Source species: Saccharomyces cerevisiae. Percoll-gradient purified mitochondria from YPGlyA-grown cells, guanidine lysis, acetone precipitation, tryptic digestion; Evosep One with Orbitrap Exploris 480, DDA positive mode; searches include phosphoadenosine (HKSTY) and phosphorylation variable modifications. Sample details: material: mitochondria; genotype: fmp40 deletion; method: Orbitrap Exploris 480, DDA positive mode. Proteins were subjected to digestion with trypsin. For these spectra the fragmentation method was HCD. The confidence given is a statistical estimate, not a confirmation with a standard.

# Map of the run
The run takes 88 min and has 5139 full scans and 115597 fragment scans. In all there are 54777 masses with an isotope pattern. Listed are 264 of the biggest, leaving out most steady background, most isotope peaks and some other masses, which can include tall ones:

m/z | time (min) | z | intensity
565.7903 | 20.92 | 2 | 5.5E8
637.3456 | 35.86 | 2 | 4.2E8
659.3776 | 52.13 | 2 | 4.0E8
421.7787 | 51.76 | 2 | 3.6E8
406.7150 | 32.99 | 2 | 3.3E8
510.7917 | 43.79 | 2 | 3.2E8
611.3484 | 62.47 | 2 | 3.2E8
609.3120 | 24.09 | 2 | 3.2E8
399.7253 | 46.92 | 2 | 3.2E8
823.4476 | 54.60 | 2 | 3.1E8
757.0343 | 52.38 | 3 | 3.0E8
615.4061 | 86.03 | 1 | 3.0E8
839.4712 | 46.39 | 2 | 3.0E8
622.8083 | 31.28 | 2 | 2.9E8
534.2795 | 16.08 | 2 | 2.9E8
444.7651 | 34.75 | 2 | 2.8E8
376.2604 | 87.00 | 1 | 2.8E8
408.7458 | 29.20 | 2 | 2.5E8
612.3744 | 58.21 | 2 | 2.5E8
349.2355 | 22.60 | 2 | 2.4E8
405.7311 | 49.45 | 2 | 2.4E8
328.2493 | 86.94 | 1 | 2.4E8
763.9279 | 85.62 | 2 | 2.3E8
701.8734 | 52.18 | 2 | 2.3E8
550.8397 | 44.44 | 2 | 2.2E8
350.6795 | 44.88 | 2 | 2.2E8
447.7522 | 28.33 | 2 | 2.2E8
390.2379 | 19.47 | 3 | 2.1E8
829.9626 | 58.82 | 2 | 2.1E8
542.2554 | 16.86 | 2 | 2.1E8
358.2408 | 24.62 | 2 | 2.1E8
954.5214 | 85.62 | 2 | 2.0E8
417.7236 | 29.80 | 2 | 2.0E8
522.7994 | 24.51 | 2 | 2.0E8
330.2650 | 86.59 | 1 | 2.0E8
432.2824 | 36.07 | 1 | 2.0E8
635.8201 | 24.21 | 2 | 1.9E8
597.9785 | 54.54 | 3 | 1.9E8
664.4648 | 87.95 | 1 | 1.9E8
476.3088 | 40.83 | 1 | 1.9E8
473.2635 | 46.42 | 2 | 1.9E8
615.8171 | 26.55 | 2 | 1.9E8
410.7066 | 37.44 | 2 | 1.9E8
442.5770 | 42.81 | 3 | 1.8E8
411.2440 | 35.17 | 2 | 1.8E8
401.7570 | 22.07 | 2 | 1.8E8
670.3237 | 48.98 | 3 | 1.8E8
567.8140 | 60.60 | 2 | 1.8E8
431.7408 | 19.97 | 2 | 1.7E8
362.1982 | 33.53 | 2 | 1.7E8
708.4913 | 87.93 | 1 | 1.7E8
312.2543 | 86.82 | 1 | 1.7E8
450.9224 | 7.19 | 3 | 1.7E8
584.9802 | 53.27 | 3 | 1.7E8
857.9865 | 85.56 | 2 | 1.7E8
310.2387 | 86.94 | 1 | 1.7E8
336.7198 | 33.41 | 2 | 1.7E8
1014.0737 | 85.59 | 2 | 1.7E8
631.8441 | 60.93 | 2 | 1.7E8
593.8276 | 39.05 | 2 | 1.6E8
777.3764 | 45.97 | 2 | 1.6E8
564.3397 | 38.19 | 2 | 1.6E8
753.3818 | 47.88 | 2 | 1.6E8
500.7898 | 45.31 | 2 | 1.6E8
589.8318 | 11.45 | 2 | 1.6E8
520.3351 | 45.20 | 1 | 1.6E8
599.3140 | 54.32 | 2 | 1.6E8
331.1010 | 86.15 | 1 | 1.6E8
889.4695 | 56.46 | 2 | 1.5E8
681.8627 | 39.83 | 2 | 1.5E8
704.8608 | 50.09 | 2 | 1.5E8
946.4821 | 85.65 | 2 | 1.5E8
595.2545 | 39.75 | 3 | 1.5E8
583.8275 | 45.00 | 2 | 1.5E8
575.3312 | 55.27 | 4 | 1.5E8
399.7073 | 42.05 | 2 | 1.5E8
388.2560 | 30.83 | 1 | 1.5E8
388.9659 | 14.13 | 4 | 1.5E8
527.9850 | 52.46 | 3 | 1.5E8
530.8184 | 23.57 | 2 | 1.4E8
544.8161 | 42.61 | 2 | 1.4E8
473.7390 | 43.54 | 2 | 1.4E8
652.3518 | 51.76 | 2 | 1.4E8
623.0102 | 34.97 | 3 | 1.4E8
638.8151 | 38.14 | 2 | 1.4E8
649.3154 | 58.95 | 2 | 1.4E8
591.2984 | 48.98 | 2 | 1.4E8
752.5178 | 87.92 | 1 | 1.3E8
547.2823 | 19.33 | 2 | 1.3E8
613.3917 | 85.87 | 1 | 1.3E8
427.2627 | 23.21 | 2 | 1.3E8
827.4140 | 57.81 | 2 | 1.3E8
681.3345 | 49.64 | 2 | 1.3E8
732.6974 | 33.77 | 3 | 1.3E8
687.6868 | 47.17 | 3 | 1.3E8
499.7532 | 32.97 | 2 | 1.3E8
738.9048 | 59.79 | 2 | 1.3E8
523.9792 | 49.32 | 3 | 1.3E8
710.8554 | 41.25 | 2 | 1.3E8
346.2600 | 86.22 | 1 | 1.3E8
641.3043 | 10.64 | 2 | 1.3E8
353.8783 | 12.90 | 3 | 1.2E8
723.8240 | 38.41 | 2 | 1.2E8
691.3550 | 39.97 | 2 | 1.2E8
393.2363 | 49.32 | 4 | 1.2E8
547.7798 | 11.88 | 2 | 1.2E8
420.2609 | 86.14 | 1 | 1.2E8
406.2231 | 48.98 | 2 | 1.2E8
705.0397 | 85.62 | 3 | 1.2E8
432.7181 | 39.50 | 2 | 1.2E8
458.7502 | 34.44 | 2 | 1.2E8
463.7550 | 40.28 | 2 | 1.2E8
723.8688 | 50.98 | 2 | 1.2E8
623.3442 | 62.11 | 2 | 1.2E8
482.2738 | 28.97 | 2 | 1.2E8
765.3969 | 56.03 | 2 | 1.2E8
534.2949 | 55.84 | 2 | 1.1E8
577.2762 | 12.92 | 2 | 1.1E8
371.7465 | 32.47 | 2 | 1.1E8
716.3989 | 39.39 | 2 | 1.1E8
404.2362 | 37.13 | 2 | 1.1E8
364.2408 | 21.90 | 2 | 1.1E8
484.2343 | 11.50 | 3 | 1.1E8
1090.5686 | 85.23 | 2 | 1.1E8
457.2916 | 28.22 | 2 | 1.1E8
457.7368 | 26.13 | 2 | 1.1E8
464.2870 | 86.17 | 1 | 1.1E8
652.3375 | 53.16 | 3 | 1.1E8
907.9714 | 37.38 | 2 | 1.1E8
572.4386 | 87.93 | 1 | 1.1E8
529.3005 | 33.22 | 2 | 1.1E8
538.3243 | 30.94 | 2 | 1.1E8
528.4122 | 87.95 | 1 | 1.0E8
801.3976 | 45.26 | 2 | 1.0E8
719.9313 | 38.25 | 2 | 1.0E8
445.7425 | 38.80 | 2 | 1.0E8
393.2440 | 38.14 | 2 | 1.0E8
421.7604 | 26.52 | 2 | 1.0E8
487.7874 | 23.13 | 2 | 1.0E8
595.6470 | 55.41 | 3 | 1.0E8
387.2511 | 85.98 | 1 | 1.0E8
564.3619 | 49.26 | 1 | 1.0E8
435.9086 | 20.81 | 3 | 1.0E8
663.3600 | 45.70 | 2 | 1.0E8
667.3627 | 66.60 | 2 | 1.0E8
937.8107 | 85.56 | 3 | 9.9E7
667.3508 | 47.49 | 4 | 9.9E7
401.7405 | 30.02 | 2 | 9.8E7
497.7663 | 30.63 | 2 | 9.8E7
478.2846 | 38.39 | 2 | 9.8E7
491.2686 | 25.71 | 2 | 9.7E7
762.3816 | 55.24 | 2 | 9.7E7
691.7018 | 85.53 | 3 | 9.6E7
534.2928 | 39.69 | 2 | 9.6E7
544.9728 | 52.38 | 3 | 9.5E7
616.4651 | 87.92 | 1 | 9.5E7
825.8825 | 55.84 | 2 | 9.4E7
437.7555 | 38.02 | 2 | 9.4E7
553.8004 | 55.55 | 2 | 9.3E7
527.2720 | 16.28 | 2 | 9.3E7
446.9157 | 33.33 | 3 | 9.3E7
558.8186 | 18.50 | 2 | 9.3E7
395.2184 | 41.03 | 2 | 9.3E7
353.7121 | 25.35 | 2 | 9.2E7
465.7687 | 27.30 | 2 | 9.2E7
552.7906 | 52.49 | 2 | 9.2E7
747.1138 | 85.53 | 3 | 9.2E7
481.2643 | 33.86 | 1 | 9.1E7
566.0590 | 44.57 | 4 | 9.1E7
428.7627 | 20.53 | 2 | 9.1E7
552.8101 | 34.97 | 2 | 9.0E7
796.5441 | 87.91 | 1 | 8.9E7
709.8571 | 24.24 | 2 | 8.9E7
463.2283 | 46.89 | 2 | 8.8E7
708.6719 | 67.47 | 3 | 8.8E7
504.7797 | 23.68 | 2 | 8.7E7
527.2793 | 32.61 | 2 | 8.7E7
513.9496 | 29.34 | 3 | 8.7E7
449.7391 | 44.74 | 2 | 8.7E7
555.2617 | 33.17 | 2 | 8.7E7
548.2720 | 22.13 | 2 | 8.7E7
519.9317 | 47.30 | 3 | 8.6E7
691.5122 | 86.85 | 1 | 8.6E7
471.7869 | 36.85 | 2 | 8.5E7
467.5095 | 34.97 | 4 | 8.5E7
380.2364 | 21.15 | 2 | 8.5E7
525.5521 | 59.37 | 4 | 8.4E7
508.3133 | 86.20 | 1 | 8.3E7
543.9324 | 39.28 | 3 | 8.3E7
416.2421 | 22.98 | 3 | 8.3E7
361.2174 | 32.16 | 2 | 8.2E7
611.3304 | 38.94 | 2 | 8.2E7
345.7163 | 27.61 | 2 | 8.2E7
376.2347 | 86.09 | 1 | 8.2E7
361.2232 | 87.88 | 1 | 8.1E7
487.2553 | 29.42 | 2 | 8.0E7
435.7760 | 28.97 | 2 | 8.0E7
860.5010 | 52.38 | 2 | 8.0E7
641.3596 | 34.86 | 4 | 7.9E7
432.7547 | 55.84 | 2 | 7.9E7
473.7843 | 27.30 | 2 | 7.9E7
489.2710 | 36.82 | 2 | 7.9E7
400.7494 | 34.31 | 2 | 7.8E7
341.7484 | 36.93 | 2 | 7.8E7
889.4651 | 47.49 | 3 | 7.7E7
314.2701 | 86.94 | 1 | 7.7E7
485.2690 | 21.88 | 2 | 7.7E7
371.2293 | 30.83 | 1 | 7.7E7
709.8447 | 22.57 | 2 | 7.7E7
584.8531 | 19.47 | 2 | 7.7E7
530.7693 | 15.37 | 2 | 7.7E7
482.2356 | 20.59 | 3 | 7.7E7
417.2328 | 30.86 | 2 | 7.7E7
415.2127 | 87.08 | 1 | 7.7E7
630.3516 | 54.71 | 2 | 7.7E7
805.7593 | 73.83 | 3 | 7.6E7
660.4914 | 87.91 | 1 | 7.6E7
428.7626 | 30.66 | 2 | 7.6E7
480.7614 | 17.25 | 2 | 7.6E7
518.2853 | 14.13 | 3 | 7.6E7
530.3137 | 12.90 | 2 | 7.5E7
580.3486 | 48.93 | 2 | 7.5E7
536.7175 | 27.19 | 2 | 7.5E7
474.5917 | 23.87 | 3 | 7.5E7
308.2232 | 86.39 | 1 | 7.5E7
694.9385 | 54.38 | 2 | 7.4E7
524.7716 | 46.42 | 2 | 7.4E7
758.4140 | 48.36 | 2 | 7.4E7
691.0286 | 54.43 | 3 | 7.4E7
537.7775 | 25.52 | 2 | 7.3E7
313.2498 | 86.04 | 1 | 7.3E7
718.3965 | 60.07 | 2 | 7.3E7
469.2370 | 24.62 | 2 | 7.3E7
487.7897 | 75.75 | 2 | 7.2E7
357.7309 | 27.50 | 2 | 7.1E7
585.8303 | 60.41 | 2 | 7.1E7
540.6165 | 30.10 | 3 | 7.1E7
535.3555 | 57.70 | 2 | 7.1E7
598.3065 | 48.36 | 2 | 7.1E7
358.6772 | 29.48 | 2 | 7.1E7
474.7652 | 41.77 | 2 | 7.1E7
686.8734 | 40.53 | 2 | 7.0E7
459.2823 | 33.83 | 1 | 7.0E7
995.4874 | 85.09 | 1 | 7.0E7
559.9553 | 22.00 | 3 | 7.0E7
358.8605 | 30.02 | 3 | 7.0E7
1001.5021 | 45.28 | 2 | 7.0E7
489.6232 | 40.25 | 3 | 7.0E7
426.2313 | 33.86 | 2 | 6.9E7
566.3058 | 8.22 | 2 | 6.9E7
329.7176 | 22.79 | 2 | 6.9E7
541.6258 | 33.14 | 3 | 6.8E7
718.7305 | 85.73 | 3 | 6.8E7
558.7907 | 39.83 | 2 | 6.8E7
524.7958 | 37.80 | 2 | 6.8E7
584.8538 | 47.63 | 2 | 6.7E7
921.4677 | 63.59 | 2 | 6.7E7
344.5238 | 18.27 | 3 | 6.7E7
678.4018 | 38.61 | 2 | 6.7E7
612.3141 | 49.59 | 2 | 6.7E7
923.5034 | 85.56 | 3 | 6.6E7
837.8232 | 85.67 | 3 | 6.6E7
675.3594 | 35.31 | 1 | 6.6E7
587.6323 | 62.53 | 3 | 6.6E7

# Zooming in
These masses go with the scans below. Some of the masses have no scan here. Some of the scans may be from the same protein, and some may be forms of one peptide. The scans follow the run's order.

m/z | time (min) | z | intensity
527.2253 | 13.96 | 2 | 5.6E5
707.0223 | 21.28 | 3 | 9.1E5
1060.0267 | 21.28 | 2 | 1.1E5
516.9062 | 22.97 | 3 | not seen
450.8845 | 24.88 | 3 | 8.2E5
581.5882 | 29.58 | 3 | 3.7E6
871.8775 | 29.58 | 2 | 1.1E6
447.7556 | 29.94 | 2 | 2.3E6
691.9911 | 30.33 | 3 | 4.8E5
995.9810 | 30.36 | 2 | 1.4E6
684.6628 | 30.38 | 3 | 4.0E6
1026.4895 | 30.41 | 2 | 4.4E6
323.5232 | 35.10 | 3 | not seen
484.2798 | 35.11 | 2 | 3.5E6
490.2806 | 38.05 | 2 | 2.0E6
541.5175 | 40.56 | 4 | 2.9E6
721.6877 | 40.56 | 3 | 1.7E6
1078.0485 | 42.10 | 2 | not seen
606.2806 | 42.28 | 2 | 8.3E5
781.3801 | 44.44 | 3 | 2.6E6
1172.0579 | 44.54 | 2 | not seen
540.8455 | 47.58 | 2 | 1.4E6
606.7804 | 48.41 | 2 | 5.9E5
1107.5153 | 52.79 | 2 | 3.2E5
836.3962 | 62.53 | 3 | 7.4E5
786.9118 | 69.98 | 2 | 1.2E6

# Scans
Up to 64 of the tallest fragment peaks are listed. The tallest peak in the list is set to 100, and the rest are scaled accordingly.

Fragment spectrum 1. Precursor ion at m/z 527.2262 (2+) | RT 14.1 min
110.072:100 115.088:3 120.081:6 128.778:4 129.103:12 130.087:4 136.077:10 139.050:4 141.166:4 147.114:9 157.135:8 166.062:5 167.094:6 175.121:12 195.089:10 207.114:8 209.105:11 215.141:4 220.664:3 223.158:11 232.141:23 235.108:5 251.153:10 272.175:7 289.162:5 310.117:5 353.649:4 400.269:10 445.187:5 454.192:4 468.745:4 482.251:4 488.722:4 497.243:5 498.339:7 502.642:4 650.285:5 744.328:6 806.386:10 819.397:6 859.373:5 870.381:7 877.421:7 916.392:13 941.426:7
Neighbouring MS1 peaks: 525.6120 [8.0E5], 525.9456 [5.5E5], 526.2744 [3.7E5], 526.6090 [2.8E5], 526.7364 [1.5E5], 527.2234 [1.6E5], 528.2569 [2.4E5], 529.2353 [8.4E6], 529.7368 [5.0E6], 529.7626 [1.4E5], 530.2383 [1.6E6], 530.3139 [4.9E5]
What it could be:
1) HGDYSFN(+0.98)GR | 90%
From: Succinate dehydrogenase assembly factor 4, mitochondrial (SDH8, P38345)
What each peak is: 110.072 imm. H, 120.081 imm. F, 136.077 imm. Y, 167.094 a2+, 175.121 y1+, 195.089 b2+, 207.114 internal-SF-CO, 232.141 y2+, 235.108 internal-SF, 310.117 b3+, 744.328 y6+, 859.373 y7+, 916.392 y8+

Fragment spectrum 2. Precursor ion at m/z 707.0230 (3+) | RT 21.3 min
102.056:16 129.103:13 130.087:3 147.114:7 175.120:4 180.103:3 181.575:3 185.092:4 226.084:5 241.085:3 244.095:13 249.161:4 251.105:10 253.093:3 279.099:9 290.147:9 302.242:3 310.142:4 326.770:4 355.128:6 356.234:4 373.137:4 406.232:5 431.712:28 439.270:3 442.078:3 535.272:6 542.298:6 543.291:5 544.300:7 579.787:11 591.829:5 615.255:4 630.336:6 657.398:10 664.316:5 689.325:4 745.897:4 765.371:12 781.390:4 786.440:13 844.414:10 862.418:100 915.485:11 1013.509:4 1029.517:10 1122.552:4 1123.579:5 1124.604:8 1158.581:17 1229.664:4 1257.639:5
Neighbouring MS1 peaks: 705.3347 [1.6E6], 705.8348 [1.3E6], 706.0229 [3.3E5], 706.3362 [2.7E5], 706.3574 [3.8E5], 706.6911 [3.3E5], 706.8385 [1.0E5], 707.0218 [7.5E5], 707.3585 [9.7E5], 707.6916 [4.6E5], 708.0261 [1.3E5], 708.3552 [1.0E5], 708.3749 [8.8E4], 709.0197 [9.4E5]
What it could be:
1) KNLTTVEENEVPTEEGTTK | 99%
From: Iron-sulfur cluster assembly factor IBA57, mitochondrial (IBA57, P47158)
What each peak is: 102.056 imm. E, 129.103 y1-H2O+, 130.087 y1-NH3+, 147.114 y1+, 226.084 internal-EN-H2O, 244.095 internal-EN, 355.128 internal-EEN-H2O, 356.234 b3+, 373.137 internal-EEN, 406.232 y4+, 431.712 y8++, 439.270 b4-H2O+, 535.272 y5+, 579.787 b10++, 657.398 b6+, 664.316 y6+, 765.371 y7+, 786.440 b7+, 844.414 y8-H2O+, 862.418 y8+, 915.485 b8+, 1029.517 b9+, 1158.581 b10+, 1257.639 b11+

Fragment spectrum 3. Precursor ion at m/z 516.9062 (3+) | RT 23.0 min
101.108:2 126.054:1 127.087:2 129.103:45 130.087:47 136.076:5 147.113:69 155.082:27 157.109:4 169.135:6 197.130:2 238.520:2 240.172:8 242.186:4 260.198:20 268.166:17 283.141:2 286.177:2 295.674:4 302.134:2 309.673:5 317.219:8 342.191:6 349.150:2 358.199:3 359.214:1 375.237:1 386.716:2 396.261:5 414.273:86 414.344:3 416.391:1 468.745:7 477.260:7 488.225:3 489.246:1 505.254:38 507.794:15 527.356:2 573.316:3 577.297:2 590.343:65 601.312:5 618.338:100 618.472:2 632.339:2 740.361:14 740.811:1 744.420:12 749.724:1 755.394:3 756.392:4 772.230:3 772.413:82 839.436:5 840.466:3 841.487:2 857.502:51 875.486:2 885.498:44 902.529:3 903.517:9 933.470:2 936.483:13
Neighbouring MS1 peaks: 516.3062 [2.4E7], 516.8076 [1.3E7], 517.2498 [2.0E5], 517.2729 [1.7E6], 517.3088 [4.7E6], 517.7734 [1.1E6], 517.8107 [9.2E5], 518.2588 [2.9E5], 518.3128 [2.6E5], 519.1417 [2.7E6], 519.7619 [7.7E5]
What it could be: not identified
Several fragments fit a peptide of similar m/z: RGQYIPGLK/2 at m/z 516.31, with 147.113 y1+, 260.198 y2+, 317.219 y3+, 342.191 b3+, 414.273 y4+, 505.254 b4+, 527.356 y5+, 618.338 b5+, 772.413 b7+, 885.498 b8+

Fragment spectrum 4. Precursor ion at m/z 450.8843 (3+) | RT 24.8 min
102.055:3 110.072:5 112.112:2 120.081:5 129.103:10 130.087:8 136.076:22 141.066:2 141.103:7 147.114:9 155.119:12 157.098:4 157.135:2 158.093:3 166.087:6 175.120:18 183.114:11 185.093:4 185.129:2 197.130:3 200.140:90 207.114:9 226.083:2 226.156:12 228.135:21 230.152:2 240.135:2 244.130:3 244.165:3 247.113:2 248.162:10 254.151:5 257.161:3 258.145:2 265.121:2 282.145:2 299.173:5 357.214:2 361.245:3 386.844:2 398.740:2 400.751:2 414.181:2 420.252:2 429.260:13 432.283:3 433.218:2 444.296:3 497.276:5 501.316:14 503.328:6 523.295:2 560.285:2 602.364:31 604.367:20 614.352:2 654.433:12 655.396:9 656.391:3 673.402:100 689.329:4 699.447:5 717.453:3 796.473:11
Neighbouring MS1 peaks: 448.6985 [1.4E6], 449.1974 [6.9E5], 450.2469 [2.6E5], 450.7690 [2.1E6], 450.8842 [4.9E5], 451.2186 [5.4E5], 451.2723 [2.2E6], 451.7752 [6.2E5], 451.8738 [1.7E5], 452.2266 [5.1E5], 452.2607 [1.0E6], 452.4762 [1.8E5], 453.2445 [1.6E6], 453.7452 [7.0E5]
What it could be:
1) AYENAIEFHEK | 90%
From: PUP1 protein homolog (YIL077C, P40508)
What each peak is: 102.055 imm. E, 110.072 imm. H, 120.081 imm. F, 129.103 y1-H2O+, 130.087 y1-NH3+, 136.076 imm. Y, 147.114 y1+, 207.114 y3++, 258.145 y2-H2O+, 560.285 y4+, 689.329 y5+

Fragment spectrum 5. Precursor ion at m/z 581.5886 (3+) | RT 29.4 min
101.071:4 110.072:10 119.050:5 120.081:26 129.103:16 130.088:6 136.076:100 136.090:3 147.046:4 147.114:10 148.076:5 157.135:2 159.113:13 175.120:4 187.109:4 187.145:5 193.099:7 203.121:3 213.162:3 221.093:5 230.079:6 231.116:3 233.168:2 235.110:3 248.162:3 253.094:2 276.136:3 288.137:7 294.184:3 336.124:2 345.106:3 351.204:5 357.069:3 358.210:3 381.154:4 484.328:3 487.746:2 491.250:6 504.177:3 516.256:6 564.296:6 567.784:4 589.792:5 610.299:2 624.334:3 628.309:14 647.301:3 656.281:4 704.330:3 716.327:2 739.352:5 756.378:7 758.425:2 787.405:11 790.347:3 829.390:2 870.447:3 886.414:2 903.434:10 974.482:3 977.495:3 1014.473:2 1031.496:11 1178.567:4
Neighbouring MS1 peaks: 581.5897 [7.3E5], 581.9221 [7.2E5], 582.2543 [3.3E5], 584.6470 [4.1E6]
What it could be:
1) YGDNDFGAFQHDQTK | 99%
From: PUP1 protein homolog (YIL077C, P40508)
What each peak is: 101.071 imm. Q, 110.072 imm. H, 120.081 imm. F, 129.103 y1-H2O+, 130.088 y1-NH3+, 136.076 imm. Y, 147.114 y1+, 193.099 a2+, 221.093 b2+, 230.079 internal-DN, 248.162 y2+, 253.094 internal-HD, 276.136 internal-FQ, 336.124 b3+, 345.106 internal-DND, 358.210 y3-H2O+, 381.154 internal-QHD, 487.746 y8++, 491.250 y4+, 516.256 y9++, 589.792 y10++, 610.299 y5-H2O+, 628.309 y5+, 647.301 y11++, 704.330 y12++, 739.352 y6-NH3+, 756.378 y6+, 790.347 y14++, 886.414 y7-NH3+, 903.434 y7+, 974.482 y8+, 1014.473 y9-NH3+, 1031.496 y9+, 1178.567 y10+

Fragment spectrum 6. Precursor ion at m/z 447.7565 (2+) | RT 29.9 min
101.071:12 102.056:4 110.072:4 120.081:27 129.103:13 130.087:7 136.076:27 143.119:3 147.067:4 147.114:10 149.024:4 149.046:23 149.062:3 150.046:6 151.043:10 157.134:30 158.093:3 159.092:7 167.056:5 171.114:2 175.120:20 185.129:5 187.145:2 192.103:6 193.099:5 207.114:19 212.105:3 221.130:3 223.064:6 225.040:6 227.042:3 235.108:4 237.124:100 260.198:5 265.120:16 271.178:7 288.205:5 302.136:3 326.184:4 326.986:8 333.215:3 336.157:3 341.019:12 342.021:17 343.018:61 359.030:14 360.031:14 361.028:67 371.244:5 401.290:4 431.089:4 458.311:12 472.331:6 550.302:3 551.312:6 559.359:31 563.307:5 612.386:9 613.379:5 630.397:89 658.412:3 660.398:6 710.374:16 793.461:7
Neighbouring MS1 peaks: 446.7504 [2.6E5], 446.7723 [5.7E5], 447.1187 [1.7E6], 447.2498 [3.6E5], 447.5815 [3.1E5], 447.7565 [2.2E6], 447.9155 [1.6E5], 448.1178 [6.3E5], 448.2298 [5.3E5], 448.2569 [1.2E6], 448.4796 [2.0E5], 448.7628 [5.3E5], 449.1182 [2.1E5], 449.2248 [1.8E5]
What it could be:
1) TYATGILR | 99%
From: Iron-sulfur cluster assembly factor IBA57, mitochondrial (IBA57, P47158)
What each peak is: 136.076 imm. Y, 158.093 y1-NH3+, 175.120 y1+, 237.124 a2+, 265.120 b2+, 271.178 y2-NH3+, 288.205 y2+, 336.157 b3+, 401.290 y3+, 458.311 y4+, 559.359 y5+, 612.386 y6-H2O+, 630.397 y6+, 793.461 y7+

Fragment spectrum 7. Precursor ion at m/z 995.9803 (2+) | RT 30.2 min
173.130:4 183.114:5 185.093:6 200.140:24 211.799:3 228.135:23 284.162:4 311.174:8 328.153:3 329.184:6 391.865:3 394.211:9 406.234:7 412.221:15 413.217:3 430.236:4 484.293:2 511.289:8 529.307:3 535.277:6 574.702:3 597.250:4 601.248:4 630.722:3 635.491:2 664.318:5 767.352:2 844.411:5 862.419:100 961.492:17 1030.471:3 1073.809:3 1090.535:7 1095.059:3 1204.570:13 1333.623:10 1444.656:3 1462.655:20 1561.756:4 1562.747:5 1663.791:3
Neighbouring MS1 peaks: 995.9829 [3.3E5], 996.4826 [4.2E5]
Compared with scan 2, this peptide measures about 128.10 Da lighter. Recurring here: scan 2's y4+, y5+, y6+ and y8+. Shifted by that mass: that scan's b3+ to 228.135 (b2+ here), b6+ to 529.307 (b5+ here), b10+ to 1030.471 (b9+ here).
What it could be:
1) NLTTVEENEVPTEEGTTK | 99%
From: Iron-sulfur cluster assembly factor IBA57, mitochondrial (IBA57, P47158)
What each peak is: 200.140 a2+, 228.135 b2+, 311.174 b3-H2O+, 328.153 internal-PTE, 329.184 b3+, 406.234 y4+, 412.221 b4-H2O+, 430.236 b4+, 511.289 b5-H2O+, 529.307 b5+, 535.277 y5+, 664.318 y6+, 844.411 y8-H2O+, 862.419 y8+, 961.492 y9+, 1030.471 b9+, 1090.535 y10+, 1204.570 y11+, 1333.623 y12+, 1444.656 y13-H2O+, 1462.655 y13+, 1561.756 y14+, 1562.747 y14+ isotope

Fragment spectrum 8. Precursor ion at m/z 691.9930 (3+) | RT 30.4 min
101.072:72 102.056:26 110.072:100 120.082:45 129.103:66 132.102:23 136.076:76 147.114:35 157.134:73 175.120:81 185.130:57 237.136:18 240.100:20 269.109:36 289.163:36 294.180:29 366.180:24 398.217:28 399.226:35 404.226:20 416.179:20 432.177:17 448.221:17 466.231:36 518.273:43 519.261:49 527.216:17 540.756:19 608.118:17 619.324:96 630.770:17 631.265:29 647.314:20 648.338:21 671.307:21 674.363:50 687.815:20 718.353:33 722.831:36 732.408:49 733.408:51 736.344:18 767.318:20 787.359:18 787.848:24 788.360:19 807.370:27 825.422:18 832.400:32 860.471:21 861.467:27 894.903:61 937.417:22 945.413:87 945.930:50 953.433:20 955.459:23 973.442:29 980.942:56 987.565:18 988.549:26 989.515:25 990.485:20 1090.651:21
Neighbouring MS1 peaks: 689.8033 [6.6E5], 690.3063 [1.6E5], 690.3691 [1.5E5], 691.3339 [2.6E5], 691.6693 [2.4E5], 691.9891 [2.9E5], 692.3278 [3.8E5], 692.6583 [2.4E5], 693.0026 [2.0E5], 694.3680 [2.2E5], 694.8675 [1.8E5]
What it could be:
1) IATSQEAIDQYNAQATGDR + a sodium ion in place of a proton (+21.982 Da) (site open) | 90%
From: Succinate dehydrogenase assembly factor 4, mitochondrial (SDH8, P38345)
What each peak is: 101.072 imm. Q, 102.056 imm. E, 136.076 imm. Y, 157.134 a2+, 175.120 y1+, 185.130 b2+, 416.179 internal-SQEA, 448.221 y4+, 519.261 y5+, 630.770 y11++, 647.314 y6+, 718.353 y7+, 722.831 y13++, 787.359 y14++, 832.400 y8+, 894.903 y16++, 945.413 y17++, 980.942 y18++

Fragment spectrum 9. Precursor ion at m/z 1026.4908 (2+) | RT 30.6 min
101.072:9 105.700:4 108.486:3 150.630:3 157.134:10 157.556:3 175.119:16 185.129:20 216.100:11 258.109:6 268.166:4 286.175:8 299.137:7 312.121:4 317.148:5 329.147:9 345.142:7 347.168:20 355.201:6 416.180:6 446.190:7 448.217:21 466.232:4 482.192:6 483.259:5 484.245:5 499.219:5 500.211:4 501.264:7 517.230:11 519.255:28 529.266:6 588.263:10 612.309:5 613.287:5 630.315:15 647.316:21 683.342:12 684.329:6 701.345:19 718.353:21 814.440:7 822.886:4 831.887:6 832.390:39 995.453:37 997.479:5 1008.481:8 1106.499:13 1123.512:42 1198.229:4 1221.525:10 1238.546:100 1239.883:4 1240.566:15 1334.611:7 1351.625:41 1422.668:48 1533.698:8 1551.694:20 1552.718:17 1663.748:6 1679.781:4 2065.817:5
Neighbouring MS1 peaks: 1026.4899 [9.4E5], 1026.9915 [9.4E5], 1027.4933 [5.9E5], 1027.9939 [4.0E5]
Compared with scan 8, the neutral mass is about 21.99 Da lighter. The peaks in common include scan 8's b2+, y1+, y4+, y5+, y6+, y7+ and y8+.
What it could be:
1) IATSQEAIDQYNAQATGDR | 99%
From: Succinate dehydrogenase assembly factor 4, mitochondrial (SDH8, P38345)
What each peak is: 101.072 imm. Q, 157.134 a2+, 175.119 y1+, 185.129 b2+, 216.100 internal-SQ, 258.109 internal-QE, 268.166 b3-H2O+, 286.175 b3+, 299.137 internal-TSQ-H2O, 317.148 internal-TSQ, 329.147 internal-QEA, 345.142 internal-SQE, 347.168 y3+, 355.201 b4-H2O+, 416.180 internal-SQEA, 446.190 internal-TSQE, 448.217 y4+, 483.259 b5-H2O+, 484.245 b5-NH3+, 501.264 b5+, 519.255 y5+, 612.309 b6-H2O+, 613.287 b6-NH3+, 630.315 b6+, 647.316 y6+, 683.342 b7-H2O+, 684.329 b7-NH3+, 701.345 b7+, 718.353 y7+, 814.440 b8+, 831.887 y15-NH3++, 832.390 y8+, 995.453 y9+, 1106.499 y10-NH3+, 1123.512 y10+, 1221.525 y11-NH3+, 1238.546 y11+, 1334.611 b12+, 1351.625 y12+, 1422.668 y13+, 1533.698 b14+, 1551.694 y14+, 1679.781 y15+

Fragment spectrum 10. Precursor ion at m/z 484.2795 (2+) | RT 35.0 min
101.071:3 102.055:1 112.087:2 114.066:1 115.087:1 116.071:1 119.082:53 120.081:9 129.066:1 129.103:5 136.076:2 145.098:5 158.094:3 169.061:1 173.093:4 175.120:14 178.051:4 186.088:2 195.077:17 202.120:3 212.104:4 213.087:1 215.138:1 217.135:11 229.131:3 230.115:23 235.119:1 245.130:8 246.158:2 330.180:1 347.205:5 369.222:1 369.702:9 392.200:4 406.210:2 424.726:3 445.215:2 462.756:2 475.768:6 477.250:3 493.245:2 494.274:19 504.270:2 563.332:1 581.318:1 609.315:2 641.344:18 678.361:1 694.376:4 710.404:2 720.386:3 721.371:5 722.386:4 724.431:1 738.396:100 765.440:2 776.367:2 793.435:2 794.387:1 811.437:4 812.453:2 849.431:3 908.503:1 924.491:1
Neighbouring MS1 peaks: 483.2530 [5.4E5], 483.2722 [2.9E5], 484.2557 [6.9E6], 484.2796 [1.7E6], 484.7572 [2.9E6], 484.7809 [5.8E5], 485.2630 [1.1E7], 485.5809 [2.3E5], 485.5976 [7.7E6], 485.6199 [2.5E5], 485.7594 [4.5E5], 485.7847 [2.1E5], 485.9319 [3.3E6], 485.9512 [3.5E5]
What it could be:
1) RTFGFLAR | 90%
From: Large ribosomal subunit protein bL34m (YDR115W, Q04598)
What each peak is: 112.087 imm. R-NH3, 120.081 imm. F, 158.094 y1-NH3+, 175.120 y1+, 229.131 y2-NH3+, 246.158 y2+, 445.215 b4-NH3+, 475.768 precursor-NH3++, 563.332 y5+, 581.318 a5+, 609.315 b5+, 710.404 y6+, 722.386 b6+, 765.440 a7+, 793.435 b7+, 811.437 y7+

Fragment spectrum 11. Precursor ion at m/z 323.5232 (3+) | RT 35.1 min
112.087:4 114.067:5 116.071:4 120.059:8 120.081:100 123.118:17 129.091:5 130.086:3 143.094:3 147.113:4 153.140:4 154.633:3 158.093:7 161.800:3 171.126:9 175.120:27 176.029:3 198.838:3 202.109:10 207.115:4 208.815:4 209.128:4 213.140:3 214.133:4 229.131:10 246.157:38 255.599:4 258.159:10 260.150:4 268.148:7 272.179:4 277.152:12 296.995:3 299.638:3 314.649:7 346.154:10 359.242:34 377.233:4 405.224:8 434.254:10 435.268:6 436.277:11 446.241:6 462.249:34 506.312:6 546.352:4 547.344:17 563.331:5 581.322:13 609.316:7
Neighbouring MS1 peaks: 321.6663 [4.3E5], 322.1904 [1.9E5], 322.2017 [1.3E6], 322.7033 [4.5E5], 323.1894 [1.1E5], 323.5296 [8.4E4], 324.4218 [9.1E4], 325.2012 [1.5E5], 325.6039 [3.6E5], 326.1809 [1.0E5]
What it could be:
1) RTFGFLAR at M+1 | 99%
From: Large ribosomal subunit protein bL34m (YDR115W, Q04598)
What each peak is: 112.087 imm. R-NH3, 120.081 imm. F, 158.093 y1-NH3+, 175.120 y1+, 229.131 y2-NH3+, 246.157 y2+, 258.159 b2+, 359.242 y3+, 377.233 a3+, 405.224 b3+, 434.254 a4+, 462.249 b4+, 506.312 y4+, 563.331 y5+, 581.322 a5+, 609.316 b5+

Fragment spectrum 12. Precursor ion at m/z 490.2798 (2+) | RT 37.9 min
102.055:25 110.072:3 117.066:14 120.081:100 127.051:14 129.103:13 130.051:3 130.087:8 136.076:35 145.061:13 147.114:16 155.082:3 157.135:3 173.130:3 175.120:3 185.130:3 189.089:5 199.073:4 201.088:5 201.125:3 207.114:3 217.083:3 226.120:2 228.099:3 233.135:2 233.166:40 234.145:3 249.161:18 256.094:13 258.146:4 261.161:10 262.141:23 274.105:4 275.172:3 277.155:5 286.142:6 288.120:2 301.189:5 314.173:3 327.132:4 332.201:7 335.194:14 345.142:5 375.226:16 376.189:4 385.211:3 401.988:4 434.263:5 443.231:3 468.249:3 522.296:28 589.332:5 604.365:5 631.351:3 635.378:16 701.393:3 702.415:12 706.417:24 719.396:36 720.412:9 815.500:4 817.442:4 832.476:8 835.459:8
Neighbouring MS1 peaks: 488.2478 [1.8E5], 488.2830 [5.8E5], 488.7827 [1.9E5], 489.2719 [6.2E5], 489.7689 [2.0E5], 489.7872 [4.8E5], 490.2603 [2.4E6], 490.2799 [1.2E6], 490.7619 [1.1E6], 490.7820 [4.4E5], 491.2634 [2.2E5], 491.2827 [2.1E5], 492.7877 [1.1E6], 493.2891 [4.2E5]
What it could be:
1) FLN(+0.98)GLVTSK | 99%
From: Iron-sulfur cluster assembly factor IBA57, mitochondrial (IBA57, P47158)
What each peak is: 120.081 imm. F, 129.103 y1-H2O+, 130.087 y1-NH3+, 147.114 y1+, 233.166 a2+, 234.145 y2+, 261.161 b2+, 286.142 internal-LN(+0.98)G, 335.194 y3+, 376.189 b3+, 385.211 internal-N(+0.98)GLV, 434.263 y4+, 604.365 y6+, 701.393 y7-H2O+, 719.396 y7+, 832.476 y8+

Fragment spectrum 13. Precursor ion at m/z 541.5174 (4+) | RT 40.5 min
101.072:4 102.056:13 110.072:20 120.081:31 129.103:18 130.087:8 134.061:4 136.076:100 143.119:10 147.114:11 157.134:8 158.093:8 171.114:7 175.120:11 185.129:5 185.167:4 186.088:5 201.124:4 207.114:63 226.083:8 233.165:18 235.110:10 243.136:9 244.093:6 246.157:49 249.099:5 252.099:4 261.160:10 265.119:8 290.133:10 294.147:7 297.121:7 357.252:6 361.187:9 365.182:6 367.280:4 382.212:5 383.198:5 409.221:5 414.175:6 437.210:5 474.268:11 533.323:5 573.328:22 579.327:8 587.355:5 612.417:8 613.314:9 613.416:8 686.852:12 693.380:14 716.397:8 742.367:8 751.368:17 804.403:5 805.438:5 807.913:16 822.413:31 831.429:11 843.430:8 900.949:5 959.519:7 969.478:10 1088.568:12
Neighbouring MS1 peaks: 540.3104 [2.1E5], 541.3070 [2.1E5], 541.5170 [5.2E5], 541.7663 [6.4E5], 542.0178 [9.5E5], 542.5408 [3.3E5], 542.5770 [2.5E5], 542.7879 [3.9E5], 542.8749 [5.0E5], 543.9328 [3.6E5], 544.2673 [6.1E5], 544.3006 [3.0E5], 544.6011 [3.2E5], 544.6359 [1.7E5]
What it could be:
1) AYENAIEFHEKDELLDAR | 99%
From: PUP1 protein homolog (YIL077C, P40508)
What each peak is: 102.056 imm. E, 110.072 imm. H, 120.081 imm. F, 136.076 imm. Y, 157.134 internal-AI-CO, 158.093 y1-NH3+, 175.120 y1+, 185.129 internal-AI, 186.088 internal-NA, 207.114 a2+, 226.083 internal-EN-H2O, 235.110 b2+, 243.136 internal-IE, 244.093 internal-EN, 246.157 y2+, 361.187 y3+, 474.268 y4+, 587.355 y5+, 613.314 y10++, 686.852 y11++, 716.397 y6+, 742.367 y12-H2O++, 751.368 y12++, 807.913 y13++, 831.429 y7+, 843.430 y14++, 959.519 y8+, 1088.568 y9+

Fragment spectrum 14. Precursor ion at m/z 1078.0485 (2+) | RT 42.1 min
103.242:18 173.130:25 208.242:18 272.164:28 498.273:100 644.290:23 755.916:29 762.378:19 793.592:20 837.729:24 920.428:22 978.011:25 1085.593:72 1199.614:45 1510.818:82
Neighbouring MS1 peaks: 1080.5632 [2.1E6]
What it could be:
1) SLAENEPTLNPFTNKPPER at M+1 | 90%
From: Iron-sulfur cluster assembly factor IBA57, mitochondrial (IBA57, P47158)
What each peak is: 173.130 a2+, 272.164 b3+, 498.273 y4+, 644.290 b6+, 755.916 y13++, 1085.593 y9+, 1199.614 y10+, 1510.818 y13+

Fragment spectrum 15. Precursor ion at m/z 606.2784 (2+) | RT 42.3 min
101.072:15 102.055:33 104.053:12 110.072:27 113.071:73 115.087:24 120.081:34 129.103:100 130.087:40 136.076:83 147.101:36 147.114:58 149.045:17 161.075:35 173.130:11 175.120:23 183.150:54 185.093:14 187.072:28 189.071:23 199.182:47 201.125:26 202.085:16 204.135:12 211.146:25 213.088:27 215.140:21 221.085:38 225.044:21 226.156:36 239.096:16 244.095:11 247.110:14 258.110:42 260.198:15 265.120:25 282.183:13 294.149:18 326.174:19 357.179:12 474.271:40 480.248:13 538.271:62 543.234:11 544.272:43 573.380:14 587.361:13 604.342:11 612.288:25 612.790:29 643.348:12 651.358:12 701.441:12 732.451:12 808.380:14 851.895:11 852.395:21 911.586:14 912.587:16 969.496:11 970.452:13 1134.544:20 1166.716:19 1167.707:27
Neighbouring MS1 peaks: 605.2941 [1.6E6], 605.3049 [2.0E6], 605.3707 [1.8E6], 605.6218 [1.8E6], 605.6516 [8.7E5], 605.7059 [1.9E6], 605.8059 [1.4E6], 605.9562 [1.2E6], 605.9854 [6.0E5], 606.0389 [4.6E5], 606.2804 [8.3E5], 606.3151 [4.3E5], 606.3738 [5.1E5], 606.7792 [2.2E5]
What it could be:
1) GMENELPFM(+15.99)K | 99%
From: PUP1 protein homolog (YIL077C, P40508)
What each peak is: 102.055 imm. E, 104.053 imm. M, 120.081 imm. F, 129.103 y1-H2O+, 130.087 y1-NH3+, 147.114 y1+, 161.075 a2+, 189.071 b2+, 294.149 y2+, 474.271 y4-CH4SO+, 538.271 y4+, 587.361 y5-CH4SO+, 651.358 y5+

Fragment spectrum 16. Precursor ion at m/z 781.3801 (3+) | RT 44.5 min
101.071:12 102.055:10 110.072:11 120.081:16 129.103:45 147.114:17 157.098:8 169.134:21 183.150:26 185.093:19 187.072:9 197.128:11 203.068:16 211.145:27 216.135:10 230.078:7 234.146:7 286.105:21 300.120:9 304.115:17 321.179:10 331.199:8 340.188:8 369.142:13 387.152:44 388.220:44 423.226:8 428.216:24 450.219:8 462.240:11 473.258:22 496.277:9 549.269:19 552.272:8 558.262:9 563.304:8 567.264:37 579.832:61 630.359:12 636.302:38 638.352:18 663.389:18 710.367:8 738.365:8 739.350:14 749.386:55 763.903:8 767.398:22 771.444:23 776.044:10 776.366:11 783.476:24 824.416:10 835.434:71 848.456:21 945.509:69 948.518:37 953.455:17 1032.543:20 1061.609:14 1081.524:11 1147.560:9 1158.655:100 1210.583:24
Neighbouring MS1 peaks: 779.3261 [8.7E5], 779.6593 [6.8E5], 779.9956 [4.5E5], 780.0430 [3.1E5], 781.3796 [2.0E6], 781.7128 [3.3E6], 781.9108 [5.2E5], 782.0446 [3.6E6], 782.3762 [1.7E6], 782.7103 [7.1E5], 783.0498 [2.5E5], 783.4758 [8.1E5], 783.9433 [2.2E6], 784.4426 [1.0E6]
What it could be:
1) KSPDPIEGEQNDSPVLSSWEK | 99%
From: PUP1 protein homolog (YIL077C, P40508)
What each peak is: 101.071 imm. Q, 102.055 imm. E, 129.103 y1-H2O+, 147.114 y1+, 157.098 b3++, 216.135 b2+, 300.120 internal-SPD, 340.188 internal-PIE, 423.226 internal-PDPI, 428.216 b4+, 462.240 y3+, 473.258 y8++, 549.269 y4+, 552.272 internal-PDPIE, 636.302 y5+, 638.352 b6+, 749.386 y6+, 767.398 b7+, 824.416 b8+, 848.456 y7+, 945.509 y8+, 953.455 b9+, 1032.543 y9+, 1081.524 b10+, 1147.560 y10+

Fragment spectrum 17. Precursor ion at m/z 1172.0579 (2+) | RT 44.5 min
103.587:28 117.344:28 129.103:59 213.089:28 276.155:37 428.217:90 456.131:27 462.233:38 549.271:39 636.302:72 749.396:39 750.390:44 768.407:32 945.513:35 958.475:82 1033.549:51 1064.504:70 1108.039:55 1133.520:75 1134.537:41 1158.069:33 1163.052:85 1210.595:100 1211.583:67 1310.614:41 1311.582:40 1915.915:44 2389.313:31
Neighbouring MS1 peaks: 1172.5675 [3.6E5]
Relative to scan 16, the neutral mass is about 0.98 Da heavier. Shared peaks include scan 16's b4+, y3+, y4+, y5+, y6+ and y8+.
What it could be:
1) KSPDPIEGEQN(+0.98)DSPVLSSWEK | 80%
2) KSPDPIEGEQ(+0.98)NDSPVLSSWEK | 10%
Positional isomers that this scan does not fully resolve.
From: PUP1 protein homolog (YIL077C, P40508)
What each peak is, taking the likeliest candidate: 129.103 y1-H2O+, 213.089 internal-PD, 276.155 y2+, 428.217 b4+, 462.233 y3+, 549.271 y4+, 636.302 y5+, 749.396 y6+, 945.513 y8+, 958.475 y17++, 1064.504 y19++, 1163.052 precursor-H2O++, 1311.582 b12+, 1915.915 y17+

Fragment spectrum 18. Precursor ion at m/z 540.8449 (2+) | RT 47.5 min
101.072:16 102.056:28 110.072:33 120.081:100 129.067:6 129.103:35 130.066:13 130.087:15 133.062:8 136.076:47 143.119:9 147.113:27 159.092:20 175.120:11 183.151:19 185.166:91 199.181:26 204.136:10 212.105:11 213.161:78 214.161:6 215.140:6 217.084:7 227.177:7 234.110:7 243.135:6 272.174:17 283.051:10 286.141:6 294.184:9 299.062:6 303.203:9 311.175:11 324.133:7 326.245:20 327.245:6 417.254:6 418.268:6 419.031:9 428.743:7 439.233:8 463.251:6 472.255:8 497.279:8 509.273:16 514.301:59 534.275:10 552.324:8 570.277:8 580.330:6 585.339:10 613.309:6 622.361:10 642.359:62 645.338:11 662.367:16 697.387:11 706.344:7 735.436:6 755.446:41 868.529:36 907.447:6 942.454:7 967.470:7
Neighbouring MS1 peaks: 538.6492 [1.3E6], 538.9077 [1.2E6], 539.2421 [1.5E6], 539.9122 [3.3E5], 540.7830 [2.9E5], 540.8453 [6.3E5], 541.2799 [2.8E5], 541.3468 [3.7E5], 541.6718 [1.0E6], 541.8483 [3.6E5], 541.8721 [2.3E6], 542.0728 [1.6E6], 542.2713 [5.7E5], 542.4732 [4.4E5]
What it could be:
1) LVLLGAPNVGK | 99%
From: tRNA modification GTPase MSS1, mitochondrial (MSS1, P32559)
What each peak is: 101.072 internal-GA-CO, 129.067 internal-GA, 129.103 y1-H2O+, 130.087 y1-NH3+, 147.113 y1+, 185.166 a2+, 199.181 internal-LL-CO, 204.136 y2+, 212.105 internal-PN, 213.161 b2+, 227.177 internal-LL, 303.203 y3+, 311.175 internal-PNV, 326.245 b3+, 497.279 y5-NH3+, 514.301 y5+, 585.339 y6+, 642.359 y7+, 755.446 y8+, 868.529 y9+

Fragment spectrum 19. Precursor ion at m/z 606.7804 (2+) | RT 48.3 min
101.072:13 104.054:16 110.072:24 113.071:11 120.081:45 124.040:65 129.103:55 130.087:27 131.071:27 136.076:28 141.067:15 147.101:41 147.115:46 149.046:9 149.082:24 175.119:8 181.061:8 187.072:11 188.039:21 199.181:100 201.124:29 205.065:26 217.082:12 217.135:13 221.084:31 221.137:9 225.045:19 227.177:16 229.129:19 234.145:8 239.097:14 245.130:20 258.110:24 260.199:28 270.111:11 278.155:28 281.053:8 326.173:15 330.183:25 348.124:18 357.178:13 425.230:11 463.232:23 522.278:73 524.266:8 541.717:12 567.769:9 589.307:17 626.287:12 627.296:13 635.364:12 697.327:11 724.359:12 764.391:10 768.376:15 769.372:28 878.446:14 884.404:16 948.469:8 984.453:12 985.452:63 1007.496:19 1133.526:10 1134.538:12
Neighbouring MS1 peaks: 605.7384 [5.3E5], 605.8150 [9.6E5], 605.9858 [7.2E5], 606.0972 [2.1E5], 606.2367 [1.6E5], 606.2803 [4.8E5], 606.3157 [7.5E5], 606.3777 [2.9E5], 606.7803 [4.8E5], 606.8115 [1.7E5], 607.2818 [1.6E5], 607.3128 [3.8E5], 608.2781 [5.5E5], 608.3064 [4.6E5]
What it could be:
1) GM(+15.99)ENELPFMK at M+1 | 99%
From: PUP1 protein homolog (YIL077C, P40508)
What each peak is: 104.054 imm. M, 120.081 imm. F, 129.103 y1-H2O+, 130.087 y1-NH3+, 141.067 b2-CH4SO+, 147.115 y1+, 205.065 b2+, 270.111 b3-CH4SO+, 278.155 y2+, 357.178 internal-NEL, 425.230 y3+, 522.278 y4+, 635.364 y5+, 764.391 y6+, 878.446 y7+, 1007.496 y8+

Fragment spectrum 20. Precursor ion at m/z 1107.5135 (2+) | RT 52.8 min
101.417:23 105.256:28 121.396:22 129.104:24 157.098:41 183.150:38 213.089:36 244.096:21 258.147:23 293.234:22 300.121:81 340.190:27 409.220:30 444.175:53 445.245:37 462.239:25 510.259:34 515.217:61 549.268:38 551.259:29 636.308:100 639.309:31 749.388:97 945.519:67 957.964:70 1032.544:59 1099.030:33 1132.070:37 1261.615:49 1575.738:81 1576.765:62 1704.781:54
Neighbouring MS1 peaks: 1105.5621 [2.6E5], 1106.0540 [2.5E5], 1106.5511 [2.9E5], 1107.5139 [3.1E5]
Against scan 16, the neutral mass is about 128.11 Da lighter. Recurring here: that scan's y3+, y4+, y5+, y6+, y8+ and y9+.
What it could be:
1) SPDPIEGEQNDSPVLSSWEK | 90%
From: PUP1 protein homolog (YIL077C, P40508)
What each peak is: 129.104 y1-H2O+, 157.098 a2+, 213.089 internal-PD, 258.147 y2-H2O+, 300.121 b3+, 340.190 internal-PIE, 444.175 internal-EGEQ, 462.239 y3+, 510.259 b5+, 549.268 y4+, 636.308 y5+, 639.309 b6+, 749.388 y6+, 945.519 y8+, 957.964 y17++, 1032.544 y9+, 1261.615 y11+, 1575.738 y14+, 1704.781 y15+

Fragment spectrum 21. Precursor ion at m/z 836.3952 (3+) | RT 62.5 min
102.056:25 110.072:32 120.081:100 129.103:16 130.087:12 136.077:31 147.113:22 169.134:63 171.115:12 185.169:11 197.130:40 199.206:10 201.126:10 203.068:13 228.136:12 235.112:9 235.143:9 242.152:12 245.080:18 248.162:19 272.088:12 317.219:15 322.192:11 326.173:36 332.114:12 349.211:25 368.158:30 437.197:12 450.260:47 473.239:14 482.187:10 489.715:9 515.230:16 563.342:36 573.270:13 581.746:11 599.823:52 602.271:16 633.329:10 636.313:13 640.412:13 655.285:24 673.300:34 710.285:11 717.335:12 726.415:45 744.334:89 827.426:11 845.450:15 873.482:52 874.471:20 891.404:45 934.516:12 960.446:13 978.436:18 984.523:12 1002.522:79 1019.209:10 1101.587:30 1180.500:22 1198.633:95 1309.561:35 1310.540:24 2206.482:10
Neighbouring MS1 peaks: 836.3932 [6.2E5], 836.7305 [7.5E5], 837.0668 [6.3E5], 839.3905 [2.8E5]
What it could be:
1) TEHFSAAFSSDEPVEFYITTTK | 99%
From: Iron-sulfur cluster assembly factor IBA57, mitochondrial (IBA57, P47158)
What each peak is: 102.056 imm. E, 110.072 imm. H, 120.081 imm. F, 129.103 y1-H2O+, 130.087 y1-NH3+, 136.077 imm. Y, 147.113 y1+, 169.134 internal-PV-CO, 197.130 internal-PV, 203.068 internal-SD, 245.080 internal-DE, 248.162 y2+, 326.173 internal-EPV, 332.114 internal-SDE, 349.211 y3+, 368.158 b3+, 437.197 b8-H2O++, 450.260 y4+, 473.239 internal-PVEF, 489.715 b9++, 515.230 b4+, 563.342 y5+, 581.746 b11-H2O++, 599.823 y10++, 602.271 b5+, 655.285 b6-H2O+, 673.300 b6+, 726.415 y6+, 744.334 b7+, 873.482 y7+, 891.404 b8+, 978.436 b9+, 984.523 y8-H2O+, 1002.522 y8+, 1101.587 y9+, 1180.500 b11+, 1198.633 y10+, 1309.561 b12+

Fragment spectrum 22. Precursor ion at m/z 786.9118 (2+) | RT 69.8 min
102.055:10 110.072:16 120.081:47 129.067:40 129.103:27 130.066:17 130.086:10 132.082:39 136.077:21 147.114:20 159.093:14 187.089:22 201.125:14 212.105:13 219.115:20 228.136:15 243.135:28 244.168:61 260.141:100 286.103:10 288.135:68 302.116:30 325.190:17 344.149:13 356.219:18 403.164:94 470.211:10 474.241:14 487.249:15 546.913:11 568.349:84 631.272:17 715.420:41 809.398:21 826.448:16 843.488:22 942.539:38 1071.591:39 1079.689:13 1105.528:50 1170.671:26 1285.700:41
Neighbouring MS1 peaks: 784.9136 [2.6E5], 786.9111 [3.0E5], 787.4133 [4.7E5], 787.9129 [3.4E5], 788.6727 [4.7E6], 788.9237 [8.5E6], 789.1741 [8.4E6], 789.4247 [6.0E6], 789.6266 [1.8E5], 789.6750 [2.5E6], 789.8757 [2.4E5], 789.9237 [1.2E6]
What it could be:
1) TWDVEVQFPNLPK | 99%
From: Iron-sulfur cluster assembly factor IBA57, mitochondrial (IBA57, P47158)
What each peak is: 102.055 imm. E, 120.081 imm. F, 129.103 y1-H2O+, 130.086 y1-NH3+, 147.114 y1+, 159.093 imm. W, 212.105 internal-PN, 228.136 internal-VQ, 244.168 y2+, 260.141 a2+, 288.135 b2+, 302.116 internal-WD, 325.190 internal-PNL, 344.149 internal-DVE, 403.164 b3+, 568.349 y5+, 631.272 b5+, 715.420 y6+, 826.448 y7-NH3+, 843.488 y7+, 942.539 y8+, 1071.591 y9+, 1170.671 y10+, 1285.700 y11+

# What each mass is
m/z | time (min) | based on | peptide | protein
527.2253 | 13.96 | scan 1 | HGDYSFN(+0.98)GR | SDH8
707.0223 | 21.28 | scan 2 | KNLTTVEENEVPTEEGTTK | IBA57
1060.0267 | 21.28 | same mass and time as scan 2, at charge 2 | KNLTTVEENEVPTEEGTTK | IBA57
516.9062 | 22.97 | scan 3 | not assigned | -
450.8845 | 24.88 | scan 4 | AYENAIEFHEK | YIL077C
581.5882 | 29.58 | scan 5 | YGDNDFGAFQHDQTK | YIL077C
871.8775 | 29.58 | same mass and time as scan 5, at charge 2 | YGDNDFGAFQHDQTK | YIL077C
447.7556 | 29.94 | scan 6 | TYATGILR | IBA57
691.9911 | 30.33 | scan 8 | IATSQEAIDQYNAQATGDR with a sodium ion in place of a proton (+21.982 Da); the site is not settled | SDH8
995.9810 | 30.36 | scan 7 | NLTTVEENEVPTEEGTTK | IBA57
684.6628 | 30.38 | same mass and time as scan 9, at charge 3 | IATSQEAIDQYNAQATGDR | SDH8
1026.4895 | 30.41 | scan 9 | IATSQEAIDQYNAQATGDR | SDH8
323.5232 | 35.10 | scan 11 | RTFGFLAR at M+1 | YDR115W
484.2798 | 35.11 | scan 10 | RTFGFLAR | YDR115W
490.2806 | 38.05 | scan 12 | FLN(+0.98)GLVTSK | IBA57
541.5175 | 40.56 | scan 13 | AYENAIEFHEKDELLDAR | YIL077C
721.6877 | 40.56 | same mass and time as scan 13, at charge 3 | AYENAIEFHEKDELLDAR | YIL077C
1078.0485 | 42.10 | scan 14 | SLAENEPTLNPFTNKPPER at M+1 | IBA57
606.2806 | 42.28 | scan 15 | GMENELPFM(+15.99)K | YIL077C
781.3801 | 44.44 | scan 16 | KSPDPIEGEQNDSPVLSSWEK | YIL077C
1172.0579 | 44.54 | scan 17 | KSPDPIEGEQN(+0.98)DSPVLSSWEK (site uncertain) | YIL077C
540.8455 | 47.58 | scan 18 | LVLLGAPNVGK | MSS1
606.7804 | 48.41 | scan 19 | GM(+15.99)ENELPFMK at M+1 | YIL077C
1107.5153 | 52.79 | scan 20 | SPDPIEGEQNDSPVLSSWEK | YIL077C
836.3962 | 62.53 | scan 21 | TEHFSAAFSSDEPVEFYITTTK | IBA57
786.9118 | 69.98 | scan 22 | TWDVEVQFPNLPK | IBA57

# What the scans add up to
- Scans 1, 8 and 9: 2 peptides of Succinate dehydrogenase assembly factor 4, mitochondrial (SDH8, P38345). These scans cover residues 58-76 and 126-134 of its 138 residues.
- Scans 2, 6, 7, 12, 14, 21 and 22: 7 peptides of Iron-sulfur cluster assembly factor IBA57, mitochondrial (IBA57, P47158). These scans cover residues 66-74, 82-100, 206-218, 367-374, 408-426 and 451-472 of its 497 residues.
- Scans 4, 5, 13, 15, 16, 17, 19 and 20: 6 peptides of PUP1 protein homolog (YIL077C, P40508). These scans cover residues 16-25, 32-49, 140-154 and 229-249 of its 320 residues.